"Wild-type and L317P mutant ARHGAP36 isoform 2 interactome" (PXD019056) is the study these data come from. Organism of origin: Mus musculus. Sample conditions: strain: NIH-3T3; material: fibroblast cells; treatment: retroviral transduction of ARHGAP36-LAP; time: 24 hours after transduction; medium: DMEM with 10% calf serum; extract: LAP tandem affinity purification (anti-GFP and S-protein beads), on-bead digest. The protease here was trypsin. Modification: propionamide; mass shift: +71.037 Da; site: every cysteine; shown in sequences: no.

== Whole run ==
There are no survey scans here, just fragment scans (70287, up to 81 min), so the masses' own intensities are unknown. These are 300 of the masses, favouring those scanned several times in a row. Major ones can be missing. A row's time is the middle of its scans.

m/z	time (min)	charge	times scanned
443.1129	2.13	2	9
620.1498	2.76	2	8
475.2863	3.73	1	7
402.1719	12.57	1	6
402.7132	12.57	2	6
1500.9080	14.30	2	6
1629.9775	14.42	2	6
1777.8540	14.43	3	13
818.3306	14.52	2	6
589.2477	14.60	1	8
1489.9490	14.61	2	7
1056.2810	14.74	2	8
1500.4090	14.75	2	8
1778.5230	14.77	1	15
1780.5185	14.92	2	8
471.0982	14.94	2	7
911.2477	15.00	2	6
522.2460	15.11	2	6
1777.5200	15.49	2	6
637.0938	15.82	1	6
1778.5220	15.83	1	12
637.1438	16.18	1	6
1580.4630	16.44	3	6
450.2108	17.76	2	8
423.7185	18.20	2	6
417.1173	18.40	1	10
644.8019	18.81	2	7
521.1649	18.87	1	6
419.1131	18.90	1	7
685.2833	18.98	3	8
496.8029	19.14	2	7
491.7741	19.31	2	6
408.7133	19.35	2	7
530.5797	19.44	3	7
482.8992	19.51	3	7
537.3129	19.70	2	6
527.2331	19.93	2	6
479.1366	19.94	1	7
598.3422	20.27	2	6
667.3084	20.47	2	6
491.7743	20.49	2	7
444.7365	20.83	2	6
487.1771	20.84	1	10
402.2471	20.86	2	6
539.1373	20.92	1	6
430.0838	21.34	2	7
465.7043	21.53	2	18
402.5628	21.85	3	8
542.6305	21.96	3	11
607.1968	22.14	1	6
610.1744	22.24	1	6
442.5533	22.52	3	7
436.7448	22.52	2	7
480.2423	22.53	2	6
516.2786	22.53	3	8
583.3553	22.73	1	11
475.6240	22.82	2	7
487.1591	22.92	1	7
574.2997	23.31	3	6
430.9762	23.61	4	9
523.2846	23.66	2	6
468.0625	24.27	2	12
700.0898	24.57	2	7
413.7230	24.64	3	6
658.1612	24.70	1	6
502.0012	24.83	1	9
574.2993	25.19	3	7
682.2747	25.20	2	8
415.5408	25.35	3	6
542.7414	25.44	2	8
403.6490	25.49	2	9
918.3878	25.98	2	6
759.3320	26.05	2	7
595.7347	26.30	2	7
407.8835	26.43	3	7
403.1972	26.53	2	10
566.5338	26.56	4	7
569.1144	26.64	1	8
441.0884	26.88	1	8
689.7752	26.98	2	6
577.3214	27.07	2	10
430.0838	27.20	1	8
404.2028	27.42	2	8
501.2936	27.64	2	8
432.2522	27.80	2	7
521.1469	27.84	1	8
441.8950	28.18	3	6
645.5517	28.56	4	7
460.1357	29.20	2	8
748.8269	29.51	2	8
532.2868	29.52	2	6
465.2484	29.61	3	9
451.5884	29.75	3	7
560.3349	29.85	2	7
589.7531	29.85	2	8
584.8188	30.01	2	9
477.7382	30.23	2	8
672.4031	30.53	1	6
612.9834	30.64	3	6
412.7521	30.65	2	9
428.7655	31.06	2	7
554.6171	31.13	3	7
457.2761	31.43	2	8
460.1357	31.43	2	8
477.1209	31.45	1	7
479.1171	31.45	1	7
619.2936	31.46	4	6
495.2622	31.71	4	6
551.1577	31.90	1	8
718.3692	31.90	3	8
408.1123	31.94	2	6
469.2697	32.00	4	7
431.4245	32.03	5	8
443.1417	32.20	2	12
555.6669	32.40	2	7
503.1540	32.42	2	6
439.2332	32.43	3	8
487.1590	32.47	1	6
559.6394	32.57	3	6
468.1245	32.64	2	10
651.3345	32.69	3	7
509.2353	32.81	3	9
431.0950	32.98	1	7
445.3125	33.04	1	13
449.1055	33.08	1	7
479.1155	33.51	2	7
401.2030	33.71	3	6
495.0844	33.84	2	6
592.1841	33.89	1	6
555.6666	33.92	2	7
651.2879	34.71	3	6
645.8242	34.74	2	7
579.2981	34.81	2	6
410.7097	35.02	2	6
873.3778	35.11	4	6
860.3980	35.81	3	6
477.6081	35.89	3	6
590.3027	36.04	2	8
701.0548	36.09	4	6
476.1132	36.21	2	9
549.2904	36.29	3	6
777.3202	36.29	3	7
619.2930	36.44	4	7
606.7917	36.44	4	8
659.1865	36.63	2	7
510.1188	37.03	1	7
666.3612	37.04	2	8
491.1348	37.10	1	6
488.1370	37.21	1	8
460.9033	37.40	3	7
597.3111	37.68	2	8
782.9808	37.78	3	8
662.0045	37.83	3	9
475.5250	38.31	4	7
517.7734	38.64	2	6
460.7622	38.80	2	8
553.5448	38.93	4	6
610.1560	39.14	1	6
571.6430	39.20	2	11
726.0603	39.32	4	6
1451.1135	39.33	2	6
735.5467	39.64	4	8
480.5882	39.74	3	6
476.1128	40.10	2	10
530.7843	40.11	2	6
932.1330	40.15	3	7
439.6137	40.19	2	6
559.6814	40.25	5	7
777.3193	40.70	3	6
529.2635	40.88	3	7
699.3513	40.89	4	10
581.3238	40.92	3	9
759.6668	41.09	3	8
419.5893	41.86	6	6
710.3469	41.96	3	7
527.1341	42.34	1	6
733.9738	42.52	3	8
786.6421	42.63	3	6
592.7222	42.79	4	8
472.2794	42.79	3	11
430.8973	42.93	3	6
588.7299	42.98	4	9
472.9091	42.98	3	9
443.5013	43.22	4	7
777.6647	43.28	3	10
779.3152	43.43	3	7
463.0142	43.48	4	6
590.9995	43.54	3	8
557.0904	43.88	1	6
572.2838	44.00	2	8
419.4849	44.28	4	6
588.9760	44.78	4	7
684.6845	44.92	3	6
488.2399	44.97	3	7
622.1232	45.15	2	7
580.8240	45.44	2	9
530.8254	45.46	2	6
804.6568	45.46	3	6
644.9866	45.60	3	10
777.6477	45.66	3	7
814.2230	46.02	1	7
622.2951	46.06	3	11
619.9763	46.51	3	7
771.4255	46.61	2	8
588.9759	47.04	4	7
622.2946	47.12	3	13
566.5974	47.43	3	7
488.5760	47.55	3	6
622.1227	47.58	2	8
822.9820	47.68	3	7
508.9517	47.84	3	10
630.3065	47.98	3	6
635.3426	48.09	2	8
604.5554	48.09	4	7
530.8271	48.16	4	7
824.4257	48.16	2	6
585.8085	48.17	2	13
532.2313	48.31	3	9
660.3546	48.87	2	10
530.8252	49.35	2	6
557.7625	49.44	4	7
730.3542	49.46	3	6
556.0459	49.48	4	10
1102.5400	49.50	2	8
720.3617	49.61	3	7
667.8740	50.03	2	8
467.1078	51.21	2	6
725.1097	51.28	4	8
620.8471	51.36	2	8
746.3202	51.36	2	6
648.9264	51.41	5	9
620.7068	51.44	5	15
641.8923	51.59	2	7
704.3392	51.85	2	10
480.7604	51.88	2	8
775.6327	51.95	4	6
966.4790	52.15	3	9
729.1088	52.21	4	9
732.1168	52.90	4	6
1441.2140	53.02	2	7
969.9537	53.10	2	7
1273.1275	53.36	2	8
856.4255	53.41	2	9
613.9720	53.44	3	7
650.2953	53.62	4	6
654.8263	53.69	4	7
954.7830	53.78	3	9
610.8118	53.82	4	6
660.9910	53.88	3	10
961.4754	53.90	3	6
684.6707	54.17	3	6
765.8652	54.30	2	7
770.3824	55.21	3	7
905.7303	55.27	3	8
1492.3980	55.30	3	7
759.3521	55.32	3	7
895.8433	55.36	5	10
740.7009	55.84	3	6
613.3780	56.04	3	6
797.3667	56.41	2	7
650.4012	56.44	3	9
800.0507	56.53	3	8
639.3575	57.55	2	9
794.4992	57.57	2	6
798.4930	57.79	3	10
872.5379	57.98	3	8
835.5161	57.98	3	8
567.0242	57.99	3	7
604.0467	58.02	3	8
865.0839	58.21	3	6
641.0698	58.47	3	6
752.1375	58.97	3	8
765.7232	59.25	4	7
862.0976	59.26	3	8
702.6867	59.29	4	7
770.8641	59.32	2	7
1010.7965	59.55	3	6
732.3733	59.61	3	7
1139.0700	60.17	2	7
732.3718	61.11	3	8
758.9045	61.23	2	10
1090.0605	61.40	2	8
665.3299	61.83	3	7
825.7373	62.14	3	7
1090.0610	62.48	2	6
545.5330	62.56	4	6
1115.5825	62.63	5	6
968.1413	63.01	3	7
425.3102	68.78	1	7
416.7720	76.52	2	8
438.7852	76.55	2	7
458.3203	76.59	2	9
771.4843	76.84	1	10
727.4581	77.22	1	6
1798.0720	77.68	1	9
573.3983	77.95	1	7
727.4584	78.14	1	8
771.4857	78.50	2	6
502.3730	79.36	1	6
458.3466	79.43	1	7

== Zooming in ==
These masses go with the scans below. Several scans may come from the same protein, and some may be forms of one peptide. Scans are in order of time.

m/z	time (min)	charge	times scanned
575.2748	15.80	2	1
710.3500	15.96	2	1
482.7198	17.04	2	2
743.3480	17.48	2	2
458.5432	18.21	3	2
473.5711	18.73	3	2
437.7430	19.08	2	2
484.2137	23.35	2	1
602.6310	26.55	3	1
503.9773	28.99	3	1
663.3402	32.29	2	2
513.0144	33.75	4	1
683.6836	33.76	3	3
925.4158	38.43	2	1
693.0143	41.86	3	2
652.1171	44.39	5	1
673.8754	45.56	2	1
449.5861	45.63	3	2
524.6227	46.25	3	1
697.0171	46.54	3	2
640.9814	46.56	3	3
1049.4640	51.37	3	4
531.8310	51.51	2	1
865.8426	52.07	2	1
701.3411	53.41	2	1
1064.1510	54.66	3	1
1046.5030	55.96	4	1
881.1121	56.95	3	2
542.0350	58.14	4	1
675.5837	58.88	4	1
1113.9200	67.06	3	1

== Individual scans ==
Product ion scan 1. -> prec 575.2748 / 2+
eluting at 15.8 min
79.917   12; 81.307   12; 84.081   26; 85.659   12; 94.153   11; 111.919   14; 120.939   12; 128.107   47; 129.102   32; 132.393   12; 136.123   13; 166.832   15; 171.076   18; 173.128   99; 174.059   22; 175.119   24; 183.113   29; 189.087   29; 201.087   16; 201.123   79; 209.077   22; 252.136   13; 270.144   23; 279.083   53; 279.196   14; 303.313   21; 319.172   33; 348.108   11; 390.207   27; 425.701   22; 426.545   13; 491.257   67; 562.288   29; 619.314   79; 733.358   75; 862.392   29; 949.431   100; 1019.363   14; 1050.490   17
Interpreted peaks: {"175.119": "y1", "319.172": "y3", "390.207": "y4", "491.257": "y5", "562.288": "y6", "619.314": "y7", "733.358": "y8", "862.392": "y9", "949.431": "y10", "201.123": "b2", "183.113": "b2-H2O", "270.144": "b3-H2O", "173.128": "a2", "171.076": "TS-H2O internal", "189.087": "TS internal"}
Proposed peptides:
1. VTSENGATASGR, confident, 99%

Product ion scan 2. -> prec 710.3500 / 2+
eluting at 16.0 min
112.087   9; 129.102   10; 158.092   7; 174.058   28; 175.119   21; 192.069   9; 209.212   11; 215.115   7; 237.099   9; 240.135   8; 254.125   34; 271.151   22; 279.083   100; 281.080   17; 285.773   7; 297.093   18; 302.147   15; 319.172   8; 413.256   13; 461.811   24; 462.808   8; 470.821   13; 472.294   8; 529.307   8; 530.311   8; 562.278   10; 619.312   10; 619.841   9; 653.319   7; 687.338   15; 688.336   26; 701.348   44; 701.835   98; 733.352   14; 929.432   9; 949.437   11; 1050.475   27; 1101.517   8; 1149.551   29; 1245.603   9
Relative to scan 1, this peptide measures about 270.15 Da heavier. The peaks in common include scan 1's y1, y3, y7, y8 and y10.
Interpreted peaks: {"175.119": "y1", "319.172": "y3", "619.312": "y7", "733.352": "y8", "949.437": "y10", "1050.475": "y11", "1149.551": "y12", "653.319": "y13(2+)", "271.151": "b2", "687.338": "b6", "929.432": "b9", "1101.517": "b11", "1245.603": "b13", "158.092": "y1-NH3", "215.115": "y2-NH3", "302.147": "y3-NH3", "254.125": "b2-NH3", "701.348": "precursor-H2O(2+)", "701.835": "precursor-NH3(2+)", "112.087": "immonium R-NH3"}
Proposed peptides:
1. NRVTSENGATASGR, confident, 99%

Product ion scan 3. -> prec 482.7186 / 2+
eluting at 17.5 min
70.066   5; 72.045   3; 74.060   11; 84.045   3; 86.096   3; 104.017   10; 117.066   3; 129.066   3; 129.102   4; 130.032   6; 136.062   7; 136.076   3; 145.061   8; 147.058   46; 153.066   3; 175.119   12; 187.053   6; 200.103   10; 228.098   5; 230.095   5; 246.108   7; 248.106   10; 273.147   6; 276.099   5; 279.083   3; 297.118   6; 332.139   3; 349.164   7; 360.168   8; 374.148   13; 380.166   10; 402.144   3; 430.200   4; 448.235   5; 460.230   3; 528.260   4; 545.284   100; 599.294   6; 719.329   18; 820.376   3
Interpreted peaks: {"175.119": "y1", "349.164": "y2", "448.235": "y3", "545.284": "y4", "273.147": "y4(2+)", "719.329": "y5", "360.168": "y5(2+)", "820.376": "y6", "145.061": "b2", "246.108": "b3", "332.139": "y2-NH3", "528.260": "y4-NH3", "430.200": "y7-H2O(2+)", "228.098": "b3-H2O", "402.144": "b4-H2O", "117.066": "a2", "248.106": "TC-CO internal", "276.099": "TC internal", "70.066": "immonium P", "74.060": "immonium T"}
Proposed peptides:
1. SGTCPVCR, confident, 99%

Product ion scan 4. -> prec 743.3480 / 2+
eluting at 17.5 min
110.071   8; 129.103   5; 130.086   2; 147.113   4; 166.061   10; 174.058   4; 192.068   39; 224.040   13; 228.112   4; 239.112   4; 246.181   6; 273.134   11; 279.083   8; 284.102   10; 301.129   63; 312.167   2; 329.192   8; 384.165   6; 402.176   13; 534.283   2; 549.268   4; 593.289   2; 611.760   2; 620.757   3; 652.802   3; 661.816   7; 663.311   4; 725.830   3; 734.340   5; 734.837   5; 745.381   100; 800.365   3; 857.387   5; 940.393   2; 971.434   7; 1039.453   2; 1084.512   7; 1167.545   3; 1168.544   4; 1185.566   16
Interpreted peaks: {"147.113": "y1", "246.181": "y2", "549.268": "y4", "663.311": "y5", "800.365": "y6", "857.387": "y7", "971.434": "y8", "1084.512": "y9", "1185.566": "y10", "593.289": "y10(2+)", "661.816": "y11(2+)", "301.129": "b2", "402.176": "b3", "620.757": "b10(2+)", "129.103": "y1-H2O", "130.086": "y1-NH3", "1167.545": "y10-H2O", "1168.544": "y10-NH3", "384.165": "b3-H2O", "611.760": "b10-H2O(2+)", "273.134": "a2", "734.340": "precursor-H2O(2+)", "734.837": "precursor-NH3(2+)", "239.112": "HT internal", "110.071": "immonium H"}
Proposed peptides:
1. YHTINGHNCEVK, confident, 99%

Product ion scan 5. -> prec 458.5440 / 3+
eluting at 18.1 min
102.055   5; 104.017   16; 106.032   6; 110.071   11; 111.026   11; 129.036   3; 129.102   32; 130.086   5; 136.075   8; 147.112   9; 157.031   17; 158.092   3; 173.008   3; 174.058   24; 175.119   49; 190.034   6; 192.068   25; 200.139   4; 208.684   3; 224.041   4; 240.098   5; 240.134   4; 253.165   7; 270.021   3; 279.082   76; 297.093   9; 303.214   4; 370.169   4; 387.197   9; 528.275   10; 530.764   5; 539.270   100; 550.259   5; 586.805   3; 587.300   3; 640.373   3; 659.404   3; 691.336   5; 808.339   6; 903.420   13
Interpreted peaks: {"175.119": "y1", "387.197": "y3", "279.082": "b2", "158.092": "y1-NH3", "370.169": "y3-NH3", "539.270": "y9-H2O(2+)", "102.055": "immonium E", "110.071": "immonium H"}
Proposed peptides:
1. M[Oxidation]MEELHSLDPR, unlikely, 35%
2. MM[Oxidation]EELHSLDPR, unlikely, 35%

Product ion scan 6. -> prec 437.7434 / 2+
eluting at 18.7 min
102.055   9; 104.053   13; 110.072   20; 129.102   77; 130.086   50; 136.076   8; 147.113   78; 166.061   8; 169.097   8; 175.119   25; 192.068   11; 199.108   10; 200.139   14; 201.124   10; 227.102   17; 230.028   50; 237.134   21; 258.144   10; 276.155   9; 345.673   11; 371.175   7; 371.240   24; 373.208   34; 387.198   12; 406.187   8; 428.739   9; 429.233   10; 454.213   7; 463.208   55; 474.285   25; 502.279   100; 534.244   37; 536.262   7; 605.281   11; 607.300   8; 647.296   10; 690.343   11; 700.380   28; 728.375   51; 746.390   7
Interpreted peaks: {"147.113": "y1", "276.155": "y2", "373.208": "y3", "371.240": "b3", "502.279": "b4", "728.375": "b6", "129.102": "y1-H2O", "130.086": "y1-NH3", "258.144": "y2-H2O", "474.285": "a4", "700.380": "a6", "428.739": "precursor-H2O(2+)", "429.233": "precursor-NH3(2+)", "199.108": "PE-CO internal", "227.102": "PE internal", "102.055": "immonium E", "104.053": "immonium M"}
Proposed peptides:
1. RTLMPEK, probable, 90%
Likely co-fragmented peptide: VHPAMATAAGGCR [z=3] - y1 175.119, b2 237.134, y3 406.187, y4 463.208, y5 534.244, b5 536.262, y6 605.281, b6 607.300

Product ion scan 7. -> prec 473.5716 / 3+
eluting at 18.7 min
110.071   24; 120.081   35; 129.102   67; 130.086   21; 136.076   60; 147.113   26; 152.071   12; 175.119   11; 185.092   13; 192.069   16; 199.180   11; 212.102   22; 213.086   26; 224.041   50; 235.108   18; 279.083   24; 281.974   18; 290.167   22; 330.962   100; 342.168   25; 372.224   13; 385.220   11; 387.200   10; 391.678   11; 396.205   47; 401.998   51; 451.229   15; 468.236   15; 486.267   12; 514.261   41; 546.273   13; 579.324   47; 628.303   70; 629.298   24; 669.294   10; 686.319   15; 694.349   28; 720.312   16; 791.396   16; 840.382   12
Interpreted peaks: {"147.113": "y1", "579.324": "y4", "290.167": "y4(2+)", "694.349": "y5", "791.396": "y6", "396.205": "y6(2+)", "385.220": "b3", "514.261": "b4", "628.303": "b5", "840.382": "b7", "129.102": "y1-H2O", "130.086": "y1-NH3", "387.200": "y6-H2O(2+)", "486.267": "a4", "120.081": "immonium F"}
Proposed peptides:
1. LRDENPDFREK, confident, 99%

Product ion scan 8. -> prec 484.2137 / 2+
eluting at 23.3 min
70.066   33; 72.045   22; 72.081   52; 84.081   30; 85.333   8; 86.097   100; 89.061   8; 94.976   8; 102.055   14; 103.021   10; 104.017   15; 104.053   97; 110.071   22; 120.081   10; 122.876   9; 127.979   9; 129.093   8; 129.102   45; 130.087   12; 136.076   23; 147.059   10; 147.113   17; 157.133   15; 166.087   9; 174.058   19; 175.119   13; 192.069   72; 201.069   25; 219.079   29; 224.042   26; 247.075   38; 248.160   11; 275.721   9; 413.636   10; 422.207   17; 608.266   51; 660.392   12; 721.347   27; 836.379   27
Interpreted peaks: {"147.113": "y1", "248.160": "y2", "422.207": "y3", "608.266": "y5", "721.347": "y6", "836.379": "y7", "247.075": "b2", "129.102": "y1-H2O", "130.087": "y1-NH3", "219.079": "a2", "84.081": "immonium K-NH3", "86.097": "immonium L/I", "102.055": "immonium E", "104.053": "immonium M"}
Proposed peptides:
1. MDLGECTK, confident, 99%

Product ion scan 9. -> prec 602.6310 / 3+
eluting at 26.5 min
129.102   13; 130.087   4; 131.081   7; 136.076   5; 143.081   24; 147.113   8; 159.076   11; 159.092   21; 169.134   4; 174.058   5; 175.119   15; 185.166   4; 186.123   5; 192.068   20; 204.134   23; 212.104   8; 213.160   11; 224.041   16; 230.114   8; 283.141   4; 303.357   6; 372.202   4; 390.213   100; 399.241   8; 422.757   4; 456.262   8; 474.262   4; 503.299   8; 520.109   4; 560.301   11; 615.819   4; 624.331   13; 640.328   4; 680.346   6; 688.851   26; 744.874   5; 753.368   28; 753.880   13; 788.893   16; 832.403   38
Interpreted peaks: {"175.119": "y1", "474.262": "y7(2+)", "560.301": "y9(2+)", "624.331": "y10(2+)", "688.851": "y11(2+)", "753.368": "y12(2+)", "788.893": "y13(2+)", "832.403": "y14(2+)", "143.081": "b2", "230.114": "b3", "615.819": "y10-NH3(2+)", "680.346": "y11-NH3(2+)", "212.104": "b3-H2O", "283.141": "b4-H2O", "136.076": "immonium Y"}
Proposed peptides:
1. AASAEEQATIERNPYR, confident, 99%

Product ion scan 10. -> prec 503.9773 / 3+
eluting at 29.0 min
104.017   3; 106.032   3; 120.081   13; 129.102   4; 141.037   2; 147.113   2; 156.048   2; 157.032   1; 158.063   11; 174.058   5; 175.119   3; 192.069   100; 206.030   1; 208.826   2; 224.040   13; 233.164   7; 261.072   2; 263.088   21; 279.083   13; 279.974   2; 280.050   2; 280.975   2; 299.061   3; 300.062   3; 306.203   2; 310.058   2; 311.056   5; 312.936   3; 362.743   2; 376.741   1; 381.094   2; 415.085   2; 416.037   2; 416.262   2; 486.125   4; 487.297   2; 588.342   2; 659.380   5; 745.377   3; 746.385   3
Interpreted peaks: {"175.119": "y1", "416.262": "y4", "487.297": "y5", "588.342": "y6", "659.380": "y7", "376.741": "b7(2+)"}
Proposed peptides:
1. SGRKPILVATAVAAR, probable, 90%

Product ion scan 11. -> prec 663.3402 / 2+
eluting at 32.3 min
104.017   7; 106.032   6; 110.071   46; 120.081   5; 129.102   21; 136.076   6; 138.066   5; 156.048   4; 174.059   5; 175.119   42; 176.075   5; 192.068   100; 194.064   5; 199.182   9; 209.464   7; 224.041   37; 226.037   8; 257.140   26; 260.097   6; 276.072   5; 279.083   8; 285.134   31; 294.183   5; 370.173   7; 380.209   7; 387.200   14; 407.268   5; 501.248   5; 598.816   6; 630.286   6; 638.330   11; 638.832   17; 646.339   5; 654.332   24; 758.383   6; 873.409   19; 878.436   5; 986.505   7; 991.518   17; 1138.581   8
Interpreted peaks: {"175.119": "y1", "501.248": "y3", "630.286": "y4", "758.383": "y5", "873.409": "y6", "986.505": "y7", "598.816": "y9(2+)", "654.332": "precursor-H2O(2+)", "136.076": "immonium Y"}
Proposed peptides:
1. EPLIDKEYYR, confident, 99%

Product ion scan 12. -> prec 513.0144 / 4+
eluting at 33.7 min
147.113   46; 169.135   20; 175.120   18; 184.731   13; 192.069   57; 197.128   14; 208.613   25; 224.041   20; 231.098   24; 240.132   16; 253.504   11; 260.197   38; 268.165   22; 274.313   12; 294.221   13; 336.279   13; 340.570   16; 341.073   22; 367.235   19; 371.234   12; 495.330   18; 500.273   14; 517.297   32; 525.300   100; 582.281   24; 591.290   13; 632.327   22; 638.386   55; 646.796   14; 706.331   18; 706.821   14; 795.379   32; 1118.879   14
Interpreted peaks: {"147.113": "y1", "260.197": "y2", "517.297": "y4", "632.327": "y5", "591.290": "y9(2+)", "706.331": "y11(2+)", "525.300": "b5", "638.386": "b6", "500.273": "y4-NH3", "582.281": "y9-H2O(2+)", "169.135": "PV-CO internal", "197.128": "PV internal", "231.098": "TE internal", "268.165": "PVA internal"}
Proposed peptides:
1. KPVAELTEEEKYDQELK, confident, 99%

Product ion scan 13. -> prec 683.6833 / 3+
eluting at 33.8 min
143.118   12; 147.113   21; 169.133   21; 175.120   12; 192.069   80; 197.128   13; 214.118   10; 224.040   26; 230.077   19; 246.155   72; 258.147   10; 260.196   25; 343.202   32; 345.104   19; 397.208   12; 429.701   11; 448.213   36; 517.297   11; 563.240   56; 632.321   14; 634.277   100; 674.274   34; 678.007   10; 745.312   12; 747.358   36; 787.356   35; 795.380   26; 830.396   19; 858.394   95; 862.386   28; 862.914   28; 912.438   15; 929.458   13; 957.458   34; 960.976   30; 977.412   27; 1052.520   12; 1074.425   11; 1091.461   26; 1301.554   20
Same neutral mass as scan 12, in a different charge state and at about the same time. Recurring here: scan 12's y1, y2, y4 and y5.
Interpreted peaks: {"147.113": "y1", "260.196": "y2", "517.297": "y4", "632.321": "y5", "795.380": "y6", "1052.520": "y8", "862.914": "y14(2+)", "912.438": "y15(2+)", "960.976": "y16(2+)", "678.007": "precursor-NH3(3+)"}
Proposed peptides:
1. KPVAELTEEEKYDQELK, confident, 99%

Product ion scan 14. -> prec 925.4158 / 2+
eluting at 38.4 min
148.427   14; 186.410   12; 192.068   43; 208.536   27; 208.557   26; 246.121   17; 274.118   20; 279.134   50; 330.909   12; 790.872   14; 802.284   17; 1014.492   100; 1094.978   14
Interpreted peaks: {"279.134": "y2", "1014.492": "y8", "274.118": "b2", "246.121": "a2"}
Proposed peptides:
1. SWGNNNYPQQRPEPY, possible, 60%

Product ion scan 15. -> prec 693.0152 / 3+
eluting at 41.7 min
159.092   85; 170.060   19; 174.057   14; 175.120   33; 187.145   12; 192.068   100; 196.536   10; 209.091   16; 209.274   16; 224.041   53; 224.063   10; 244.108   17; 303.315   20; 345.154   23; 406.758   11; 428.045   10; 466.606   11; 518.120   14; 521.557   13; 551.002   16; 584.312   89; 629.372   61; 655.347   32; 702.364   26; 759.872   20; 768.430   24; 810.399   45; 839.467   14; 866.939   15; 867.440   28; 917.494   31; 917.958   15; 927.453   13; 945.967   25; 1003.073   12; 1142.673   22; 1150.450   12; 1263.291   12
Interpreted peaks: {"175.120": "y1", "629.372": "y5", "702.364": "y11(2+)", "759.872": "y12(2+)", "810.399": "y13(2+)", "866.939": "y14(2+)", "945.967": "y16(2+)", "244.108": "b2", "345.154": "b3", "159.092": "immonium W", "867.440": "y14(2+) 13C"}
Proposed peptides:
1. WGTLTDCVVMRDPQTKR, confident, 99%
Likely co-fragmented peptide: LDMGEALAPPSQR [z=2] - y5 584.312, y6 655.347, y7 768.430, y8 839.467

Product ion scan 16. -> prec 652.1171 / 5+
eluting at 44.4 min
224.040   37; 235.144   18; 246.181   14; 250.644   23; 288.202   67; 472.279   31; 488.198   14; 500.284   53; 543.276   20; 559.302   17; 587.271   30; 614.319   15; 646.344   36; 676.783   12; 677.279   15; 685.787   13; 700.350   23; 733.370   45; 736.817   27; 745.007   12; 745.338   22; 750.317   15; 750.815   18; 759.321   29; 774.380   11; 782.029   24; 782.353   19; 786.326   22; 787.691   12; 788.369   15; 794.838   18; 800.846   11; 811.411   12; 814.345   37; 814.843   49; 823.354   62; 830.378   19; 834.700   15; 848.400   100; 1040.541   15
Interpreted peaks: {"288.202": "y2", "500.284": "y4", "250.644": "y4(2+)", "614.319": "y5", "788.369": "y6", "488.198": "b5", "587.271": "b6", "700.350": "b7"}
Proposed peptides:
1. TPSSDVLVFDYTKHPAKPDPSGECNPDLR, probable, 90%

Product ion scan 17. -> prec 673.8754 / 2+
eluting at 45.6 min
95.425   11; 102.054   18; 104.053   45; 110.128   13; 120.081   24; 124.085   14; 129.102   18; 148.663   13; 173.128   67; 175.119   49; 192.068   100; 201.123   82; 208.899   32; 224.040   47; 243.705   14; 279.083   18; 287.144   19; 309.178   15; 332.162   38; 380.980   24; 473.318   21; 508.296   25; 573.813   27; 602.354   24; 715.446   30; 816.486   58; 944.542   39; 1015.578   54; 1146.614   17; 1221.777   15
Interpreted peaks: {"175.119": "y1", "473.318": "y4", "602.354": "y5", "715.446": "y6", "816.486": "y7", "944.542": "y8", "1015.578": "y9", "508.296": "y9(2+)", "1146.614": "y10", "573.813": "y10(2+)", "201.123": "b2", "332.162": "b3", "173.128": "a2", "102.054": "immonium E", "104.053": "immonium M"}
Proposed peptides:
1. SLMAQTLEAVKR, confident, 99%

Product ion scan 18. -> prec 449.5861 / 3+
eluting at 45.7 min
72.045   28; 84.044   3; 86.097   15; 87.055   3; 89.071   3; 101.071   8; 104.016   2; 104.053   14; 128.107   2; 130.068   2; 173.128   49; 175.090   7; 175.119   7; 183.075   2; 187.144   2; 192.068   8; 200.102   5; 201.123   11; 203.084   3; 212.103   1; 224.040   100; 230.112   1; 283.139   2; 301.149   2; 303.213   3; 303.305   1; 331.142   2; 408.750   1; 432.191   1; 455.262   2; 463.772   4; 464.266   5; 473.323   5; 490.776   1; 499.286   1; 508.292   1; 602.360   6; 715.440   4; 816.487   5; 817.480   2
The same neutral mass as scan 17, in a different charge state and at about the same time. Recurring here: scan 17's b2, y1, y4, y5, y6, y7 and y9(2+).
Interpreted peaks: {"175.119": "y1", "303.213": "y2", "473.323": "y4", "602.360": "y5", "715.440": "y6", "816.487": "y7", "408.750": "y7(2+)", "508.292": "y9(2+)", "201.123": "b2", "463.772": "y8-H2O(2+)", "464.266": "y8-NH3(2+)", "499.286": "y9-H2O(2+)", "173.128": "a2", "175.090": "MA-CO internal", "200.102": "AQ internal", "203.084": "MA internal", "212.103": "QT-H2O internal", "230.112": "QT internal", "283.139": "AQT-H2O internal", "301.149": "AQT internal", "331.142": "MAQ internal", "432.191": "MAQT internal", "84.044": "immonium E-H2O", "86.097": "immonium L/I", "101.071": "immonium Q", "104.053": "immonium M"}
Proposed peptides:
1. SLMAQTLEAVKR, confident, 99%

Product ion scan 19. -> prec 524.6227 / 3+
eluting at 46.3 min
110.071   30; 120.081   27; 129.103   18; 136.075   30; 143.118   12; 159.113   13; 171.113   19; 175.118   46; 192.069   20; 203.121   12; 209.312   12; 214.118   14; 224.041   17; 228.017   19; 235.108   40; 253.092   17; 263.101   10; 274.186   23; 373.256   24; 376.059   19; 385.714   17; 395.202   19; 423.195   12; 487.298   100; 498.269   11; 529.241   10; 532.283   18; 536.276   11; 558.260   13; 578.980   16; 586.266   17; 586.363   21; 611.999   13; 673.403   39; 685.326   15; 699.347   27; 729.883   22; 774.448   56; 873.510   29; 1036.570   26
Interpreted peaks: {"175.118": "y1", "274.186": "y2", "373.256": "y3", "487.298": "y4", "586.363": "y5", "673.403": "y6", "774.448": "y7", "873.510": "y8", "1036.570": "y9", "729.883": "y13(2+)", "171.113": "b2", "536.276": "b5", "699.347": "b6", "143.118": "a2", "214.118": "VN internal", "253.092": "DH internal", "423.195": "GIDH internal", "529.241": "IDHY internal", "110.071": "immonium H", "136.075": "immonium Y"}
Proposed peptides:
1. LGIDHYVTSVNVVR, likely, 75%

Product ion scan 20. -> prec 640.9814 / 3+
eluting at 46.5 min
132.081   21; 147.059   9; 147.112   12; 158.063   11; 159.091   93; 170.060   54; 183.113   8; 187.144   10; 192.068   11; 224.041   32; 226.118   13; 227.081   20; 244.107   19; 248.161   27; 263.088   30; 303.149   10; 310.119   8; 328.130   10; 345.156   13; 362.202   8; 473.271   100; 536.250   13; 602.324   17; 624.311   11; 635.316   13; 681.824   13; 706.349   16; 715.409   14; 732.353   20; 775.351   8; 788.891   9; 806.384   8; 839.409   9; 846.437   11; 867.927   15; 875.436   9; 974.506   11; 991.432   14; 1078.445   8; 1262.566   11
Against scan 15, this peptide measures about 156.10 Da lighter. The peaks in common include scan 15's b2 and b3. Shifted by that mass, divided by the ion's charge: scan 15's y5 to 473.271 (y4 here), y11(2+) to 624.311 (y10(2+) here), y12(2+) to 681.824 (y11(2+) here), y13(2+) to 732.353 (y12(2+) here), y14(2+) to 788.891 (y13(2+) here).
Interpreted peaks: {"147.112": "y1", "248.161": "y2", "473.271": "y4", "875.436": "y7", "974.506": "y8", "624.311": "y10(2+)", "681.824": "y11(2+)", "732.353": "y12(2+)", "788.891": "y13(2+)", "839.409": "y14(2+)", "867.927": "y15(2+)", "244.107": "b2", "345.156": "b3", "226.118": "PQ internal", "159.091": "immonium W"}
Proposed peptides:
1. WGTLTDCVVMRDPQTK, confident, 99%

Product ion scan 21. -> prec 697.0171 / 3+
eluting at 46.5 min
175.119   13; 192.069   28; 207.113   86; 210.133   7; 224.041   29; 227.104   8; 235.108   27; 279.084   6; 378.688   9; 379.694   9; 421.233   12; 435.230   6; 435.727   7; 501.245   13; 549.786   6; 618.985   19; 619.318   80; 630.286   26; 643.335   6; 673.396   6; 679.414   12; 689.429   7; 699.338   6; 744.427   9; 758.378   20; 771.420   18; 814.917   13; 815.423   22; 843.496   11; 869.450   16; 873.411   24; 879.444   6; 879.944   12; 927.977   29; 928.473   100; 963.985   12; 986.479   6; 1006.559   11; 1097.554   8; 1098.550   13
Against scan 11, this peptide measures about 763.36 Da heavier. Recurring here: scan 11's y1, y3, y4, y5 and y6.
Interpreted peaks: {"175.119": "y1", "501.245": "y3", "630.286": "y4", "758.378": "y5", "379.694": "y5(2+)", "873.411": "y6", "986.479": "y7", "814.917": "y12(2+)", "879.444": "y13(2+)", "927.977": "y14(2+)", "618.985": "y14(3+)", "235.108": "b2", "207.113": "a2", "815.423": "y12(2+) 13C", "879.944": "y13(2+) 13C"}
Proposed peptides:
1. YAPEFREPLIDKEYYR, confident, 99%

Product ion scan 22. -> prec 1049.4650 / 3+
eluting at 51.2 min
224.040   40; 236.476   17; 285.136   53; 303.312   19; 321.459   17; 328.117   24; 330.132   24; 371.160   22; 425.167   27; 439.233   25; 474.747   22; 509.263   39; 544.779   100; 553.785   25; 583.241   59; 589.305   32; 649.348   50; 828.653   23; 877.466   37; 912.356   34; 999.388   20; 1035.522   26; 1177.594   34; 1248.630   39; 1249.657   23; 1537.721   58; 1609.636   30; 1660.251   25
Interpreted peaks: {"1609.636": "y16", "285.136": "b2", "649.348": "b6", "877.466": "b8", "439.233": "b8(2+)", "474.747": "b9(2+)", "1035.522": "b10", "553.785": "b11(2+)", "1177.594": "b12", "589.305": "b12(2+)", "1248.630": "b13", "1537.721": "b16", "912.356": "y9-H2O", "509.263": "b10-H2O(2+)", "544.779": "b11-H2O(2+)", "330.132": "AEE internal", "425.167": "DPDP internal"}
Proposed peptides:
1. HFPPAVIDASAAASSDPDPDASPANDNAEEAP, probable, 90%

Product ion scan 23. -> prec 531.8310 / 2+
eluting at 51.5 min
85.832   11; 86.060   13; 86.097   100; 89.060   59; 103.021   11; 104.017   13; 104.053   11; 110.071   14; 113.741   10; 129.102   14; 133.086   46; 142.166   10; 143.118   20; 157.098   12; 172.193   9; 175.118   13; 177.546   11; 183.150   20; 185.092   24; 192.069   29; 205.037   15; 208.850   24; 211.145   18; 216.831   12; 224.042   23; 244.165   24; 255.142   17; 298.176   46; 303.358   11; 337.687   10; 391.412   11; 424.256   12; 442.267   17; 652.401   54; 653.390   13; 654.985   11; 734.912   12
Interpreted peaks: {"244.165": "y2", "442.267": "y4", "652.401": "y6", "185.092": "b2", "298.176": "b3", "129.102": "y1-H2O", "424.256": "y4-H2O", "157.098": "a2", "86.097": "immonium L/I"}
Proposed peptides:
1. SPLLPLPTPK, confident, 99%

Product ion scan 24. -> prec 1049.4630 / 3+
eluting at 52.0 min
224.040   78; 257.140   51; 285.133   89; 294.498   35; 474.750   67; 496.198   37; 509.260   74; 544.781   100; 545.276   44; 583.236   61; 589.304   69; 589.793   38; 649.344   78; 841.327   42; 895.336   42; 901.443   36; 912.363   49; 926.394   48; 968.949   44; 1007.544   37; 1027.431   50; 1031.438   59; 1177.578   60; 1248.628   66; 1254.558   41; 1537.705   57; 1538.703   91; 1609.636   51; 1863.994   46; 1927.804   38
The same precursor as scan 22. Recurring here: scan 22's b2, b6, b9(2+), b12, b12(2+), b13, b16 and y16.
Interpreted peaks: {"1027.431": "y10", "1609.636": "y16", "285.133": "b2", "649.344": "b6", "474.750": "b9(2+)", "1177.578": "b12", "589.304": "b12(2+)", "1248.628": "b13", "1537.705": "b16", "841.327": "y8-H2O", "912.363": "y9-H2O", "509.260": "b10-H2O(2+)", "544.781": "b11-H2O(2+)", "257.140": "a2", "496.198": "PDPDA internal", "583.236": "PDPDAS internal", "1538.703": "b16 13C"}
Proposed peptides:
1. HFPPAVIDASAAASSDPDPDASPANDNAEEAP, possible, 60%

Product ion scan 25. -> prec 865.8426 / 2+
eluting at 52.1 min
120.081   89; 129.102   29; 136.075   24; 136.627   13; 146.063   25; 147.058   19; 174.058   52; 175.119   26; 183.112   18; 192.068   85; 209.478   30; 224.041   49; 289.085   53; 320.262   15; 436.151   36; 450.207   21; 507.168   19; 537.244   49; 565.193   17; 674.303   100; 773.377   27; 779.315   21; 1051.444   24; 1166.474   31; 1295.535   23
Interpreted peaks: {"175.119": "y1", "450.207": "y3", "537.244": "y4", "674.303": "y5", "773.377": "y6", "1051.444": "y8", "1166.474": "y9", "1295.535": "y10", "779.315": "y12(2+)", "174.058": "b1", "289.085": "b2", "436.151": "b3", "565.193": "b4", "146.063": "a1", "507.168": "DFED internal", "120.081": "immonium F", "136.075": "immonium Y"}
Proposed peptides:
1. [Acetyl]-MDFEDDYVHSTCR, confident, 99%

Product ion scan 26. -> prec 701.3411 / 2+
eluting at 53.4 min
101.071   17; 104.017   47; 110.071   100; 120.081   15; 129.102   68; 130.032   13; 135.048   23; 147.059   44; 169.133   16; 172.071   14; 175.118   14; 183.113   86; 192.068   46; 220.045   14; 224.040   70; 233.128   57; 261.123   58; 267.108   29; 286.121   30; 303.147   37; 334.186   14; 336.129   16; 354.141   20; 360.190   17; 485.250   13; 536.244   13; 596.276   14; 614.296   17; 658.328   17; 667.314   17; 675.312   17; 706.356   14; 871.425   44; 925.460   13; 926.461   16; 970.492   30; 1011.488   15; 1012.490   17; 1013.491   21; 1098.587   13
Interpreted peaks: {"706.356": "y6", "1011.488": "y9", "129.102": "y1-H2O", "120.081": "immonium F", "1012.490": "y9 13C"}
Proposed peptides:
1. FDKSAFDIAMEK, possible, 60%

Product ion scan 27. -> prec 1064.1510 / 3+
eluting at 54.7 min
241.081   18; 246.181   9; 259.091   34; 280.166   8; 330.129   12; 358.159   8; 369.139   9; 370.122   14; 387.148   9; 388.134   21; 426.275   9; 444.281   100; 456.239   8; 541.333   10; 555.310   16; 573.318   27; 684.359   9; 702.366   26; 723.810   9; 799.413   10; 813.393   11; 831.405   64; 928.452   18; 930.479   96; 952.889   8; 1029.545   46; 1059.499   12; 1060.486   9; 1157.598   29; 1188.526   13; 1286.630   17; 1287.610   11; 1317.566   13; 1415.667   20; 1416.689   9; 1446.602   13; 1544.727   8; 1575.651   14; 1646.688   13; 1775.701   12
Interpreted peaks: {"246.181": "y2", "444.281": "y4", "573.318": "y5", "702.366": "y6", "831.405": "y7", "930.479": "y8", "1029.545": "y9", "1157.598": "y10", "1286.630": "y11", "1415.667": "y12", "1544.727": "y13", "541.333": "b5", "799.413": "b7", "928.452": "b8", "1059.499": "b9", "1188.526": "b10", "1317.566": "b11", "1446.602": "b12", "723.810": "b12(2+)", "1575.651": "b13", "1646.688": "b14", "1775.701": "b15", "952.889": "b16(2+)", "426.275": "y4-H2O", "555.310": "y5-H2O", "684.359": "y6-H2O", "813.393": "y7-H2O", "241.081": "EE-H2O internal", "259.091": "EE internal", "330.129": "EEA internal", "358.159": "EVE internal", "369.139": "EEQ-H2O internal", "370.122": "EEE-H2O internal", "387.148": "EEQ internal", "388.134": "EEE internal", "456.239": "EQVV internal"}
Proposed peptides:
1. IKAEVEEEMEEEEAEEEQVVEEEPTVK, confident, 99%

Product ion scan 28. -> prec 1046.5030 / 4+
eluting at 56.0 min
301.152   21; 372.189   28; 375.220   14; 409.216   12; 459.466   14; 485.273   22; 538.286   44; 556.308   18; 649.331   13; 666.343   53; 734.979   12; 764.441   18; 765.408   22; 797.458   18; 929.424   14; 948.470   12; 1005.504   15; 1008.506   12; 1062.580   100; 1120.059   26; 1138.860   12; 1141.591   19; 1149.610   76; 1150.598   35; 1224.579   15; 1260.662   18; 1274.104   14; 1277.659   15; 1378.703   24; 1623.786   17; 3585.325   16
Interpreted peaks: {"375.220": "y3", "538.286": "y4", "666.343": "y5", "765.408": "y6", "1062.580": "y9", "1149.610": "y10", "1277.659": "y11", "1378.703": "y12", "301.152": "b3", "372.189": "b4", "485.273": "b5", "556.308": "b6", "797.458": "b8", "649.331": "y5-NH3", "1260.662": "y11-NH3"}
Proposed peptides:
1. TAQALAQLAAQHSQSGSTTTSSWDMGSTTQSPSLVQYDLK, probable, 90%

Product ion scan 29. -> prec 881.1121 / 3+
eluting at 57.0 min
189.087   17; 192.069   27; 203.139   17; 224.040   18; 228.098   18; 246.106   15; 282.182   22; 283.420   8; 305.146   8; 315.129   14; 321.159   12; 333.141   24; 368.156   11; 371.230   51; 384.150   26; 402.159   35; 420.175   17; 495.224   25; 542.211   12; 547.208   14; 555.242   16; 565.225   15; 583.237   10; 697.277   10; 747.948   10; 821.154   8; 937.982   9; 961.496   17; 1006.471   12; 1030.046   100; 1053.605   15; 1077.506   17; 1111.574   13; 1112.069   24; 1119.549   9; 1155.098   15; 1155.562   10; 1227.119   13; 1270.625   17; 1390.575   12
Interpreted peaks: {"321.159": "y2", "495.224": "y4", "697.277": "y6", "1030.046": "y18(2+)", "1111.574": "y19(2+)", "1155.098": "y20(2+)", "333.141": "b4", "420.175": "b5", "583.237": "b6", "315.129": "b4-H2O", "402.159": "b5-H2O", "565.225": "b6-H2O", "305.146": "a4", "555.242": "a6", "228.098": "SGT-H2O internal", "246.106": "SGT internal", "282.182": "API internal", "1112.069": "y19(2+) 13C"}
Proposed peptides:
1. SSGTSYPDVLKCLKAPILSDSSCK, probable, 90%

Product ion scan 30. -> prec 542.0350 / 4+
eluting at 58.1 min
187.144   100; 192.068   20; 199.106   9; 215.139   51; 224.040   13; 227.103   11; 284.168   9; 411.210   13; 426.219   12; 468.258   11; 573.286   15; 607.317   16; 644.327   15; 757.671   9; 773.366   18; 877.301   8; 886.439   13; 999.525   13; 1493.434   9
Interpreted peaks: {"426.219": "y3", "573.286": "y4", "644.327": "y5", "773.366": "y6", "886.439": "y7", "999.525": "y8", "607.317": "y15(3+)", "215.139": "b2", "187.144": "a2", "199.106": "PE-CO internal", "227.103": "PE internal"}
Proposed peptides:
1. TLMPEKLSHELLEAFHNR, probable, 90%

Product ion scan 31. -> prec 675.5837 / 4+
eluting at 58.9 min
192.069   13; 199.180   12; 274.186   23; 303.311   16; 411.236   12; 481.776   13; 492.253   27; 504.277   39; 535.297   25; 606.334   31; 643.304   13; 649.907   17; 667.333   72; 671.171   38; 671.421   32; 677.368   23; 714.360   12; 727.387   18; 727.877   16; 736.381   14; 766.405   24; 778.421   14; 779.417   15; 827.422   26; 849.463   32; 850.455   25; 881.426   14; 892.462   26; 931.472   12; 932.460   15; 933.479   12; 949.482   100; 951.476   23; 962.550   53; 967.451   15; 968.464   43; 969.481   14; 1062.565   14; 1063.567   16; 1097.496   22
Interpreted peaks: {"274.186": "y2", "504.277": "y4", "667.333": "y5", "766.405": "y6", "881.426": "y7", "968.464": "y8", "1097.496": "y9", "643.304": "b5", "827.422": "b7", "736.381": "b13(2+)", "967.451": "b17(2+)", "727.387": "b13-H2O(2+)", "727.877": "b13-NH3(2+)"}
Proposed peptides:
1. ERDIEALKSSLQTMESDVYTEVR, probable, 90%

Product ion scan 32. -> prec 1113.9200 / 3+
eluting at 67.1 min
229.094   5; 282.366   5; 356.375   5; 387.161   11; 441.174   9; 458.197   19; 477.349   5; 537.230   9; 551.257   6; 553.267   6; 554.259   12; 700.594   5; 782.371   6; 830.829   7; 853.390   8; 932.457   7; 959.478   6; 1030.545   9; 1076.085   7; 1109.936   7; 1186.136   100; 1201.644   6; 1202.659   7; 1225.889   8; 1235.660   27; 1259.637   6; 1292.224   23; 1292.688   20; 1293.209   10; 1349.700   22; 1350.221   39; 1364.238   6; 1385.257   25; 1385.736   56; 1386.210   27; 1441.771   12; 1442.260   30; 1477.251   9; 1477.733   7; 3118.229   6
Interpreted peaks: {"1030.545": "y19(2+)", "1186.136": "y22(2+)", "1235.660": "y23(2+)", "1292.224": "y24(2+)", "1349.700": "y25(2+)", "1385.257": "y26(2+)", "1441.771": "y27(2+)", "387.161": "b4", "458.197": "b5", "1259.637": "y11-NH3", "441.174": "b5-NH3", "553.267": "b6-H2O", "554.259": "b6-NH3", "853.390": "b9-NH3", "229.094": "NN internal"}
Proposed peptides:
1. ASNNALADLVPVDVVVNTSLAAAWYSGVNRPR, probable, 90%

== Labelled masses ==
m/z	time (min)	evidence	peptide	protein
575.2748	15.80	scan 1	VTSENGATASGR	Pja2
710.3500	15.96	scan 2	NRVTSENGATASGR	Pja2
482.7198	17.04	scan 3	SGTCPVCR	Pja2 (or a close relative)
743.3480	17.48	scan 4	YHTINGHNCEVK	Hnrnpa3
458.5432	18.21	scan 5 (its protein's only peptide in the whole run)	M[Oxidation]MEELHSLDPR (only a guess)	Tlk2, if the peptide is right (rests on one peptide)
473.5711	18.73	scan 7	LRDENPDFREK	Far1
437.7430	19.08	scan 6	RTLMPEK	Mrps7
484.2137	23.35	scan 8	MDLGECTK	Luc7l
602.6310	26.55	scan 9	AASAEEQATIERNPYR	Mrps7
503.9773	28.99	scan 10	SGRKPILVATAVAAR	Ddx3y
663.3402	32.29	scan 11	EPLIDKEYYR	Mrps7
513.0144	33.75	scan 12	KPVAELTEEEKYDQELK	Mrps7
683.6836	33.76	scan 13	KPVAELTEEEKYDQELK	Mrps7
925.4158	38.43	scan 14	SWGNNNYPQQRPEPY (uncertain)	Ramac, if the peptide is right
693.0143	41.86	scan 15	WGTLTDCVVMRDPQTKR	Hnrnpa3
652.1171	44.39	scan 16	TPSSDVLVFDYTKHPAKPDPSGECNPDLR	Rbbp7
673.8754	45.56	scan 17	SLMAQTLEAVKR	Mrps7
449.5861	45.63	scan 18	SLMAQTLEAVKR	Mrps7
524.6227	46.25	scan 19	LGIDHYVTSVNVVR (uncertain)	-
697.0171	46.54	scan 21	YAPEFREPLIDKEYYR	Mrps7
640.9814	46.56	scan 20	WGTLTDCVVMRDPQTK	Hnrnpa3
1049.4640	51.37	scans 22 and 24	HFPPAVIDASAAASSDPDPDASPANDNAEEAP	Pja2
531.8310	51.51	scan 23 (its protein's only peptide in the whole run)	SPLLPLPTPK	Znf106 (rests on one peptide)
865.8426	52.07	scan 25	[Acetyl]-MDFEDDYVHSTCR	Znf326
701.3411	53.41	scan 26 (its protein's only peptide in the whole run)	FDKSAFDIAMEK (uncertain)	Gabpb2, if the peptide is right (rests on one peptide)
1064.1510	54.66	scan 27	IKAEVEEEMEEEEAEEEQVVEEEPTVK	Nop58
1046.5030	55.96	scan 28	TAQALAQLAAQHSQSGSTTTSSWDMGSTTQSPSLVQYDLK	Ubap2l
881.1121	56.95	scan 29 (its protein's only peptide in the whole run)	SSGTSYPDVLKCLKAPILSDSSCK	PRSS1 of Bos taurus, a contaminant (rests on one peptide)
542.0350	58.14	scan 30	TLMPEKLSHELLEAFHNR	Mrps7
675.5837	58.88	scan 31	ERDIEALKSSLQTMESDVYTEVR	Ckap4
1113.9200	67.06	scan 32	ASNNALADLVPVDVVVNTSLAAAWYSGVNRPR	Far1

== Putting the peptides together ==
- Scans 1, 2, 3 and 22: 4 peptides of E3 ubiquitin-protein ligase Praja-2 (Pja2, Q80U04). These scans cover residues 388-401, 667-674 and 676-707 of its 707 residues. 1 of the peptides could also come from a close relative. Scan 24 may belong here too.
- Scans 4, 15 and 20: 3 peptides of Heterogeneous nuclear ribonucleoprotein A3 (Hnrnpa3, Q8BG05). These scans cover residues 58-74 and 188-199 of its 379 residues.
- Scans 6, 9, 11, 12, 13, 17, 18, 21 and 30: 7 peptides of Small ribosomal subunit protein uS7m (Mrps7, Q80X85). These scans cover residues 37-69, 109-120, 128-143 and 198-216 of its 242 residues.
- Scans 7 and 32: 2 peptides of Fatty acyl-CoA reductase 1 (Far1, Q922J9). These scans cover residues 68-78 and 267-298 of its 515 residues.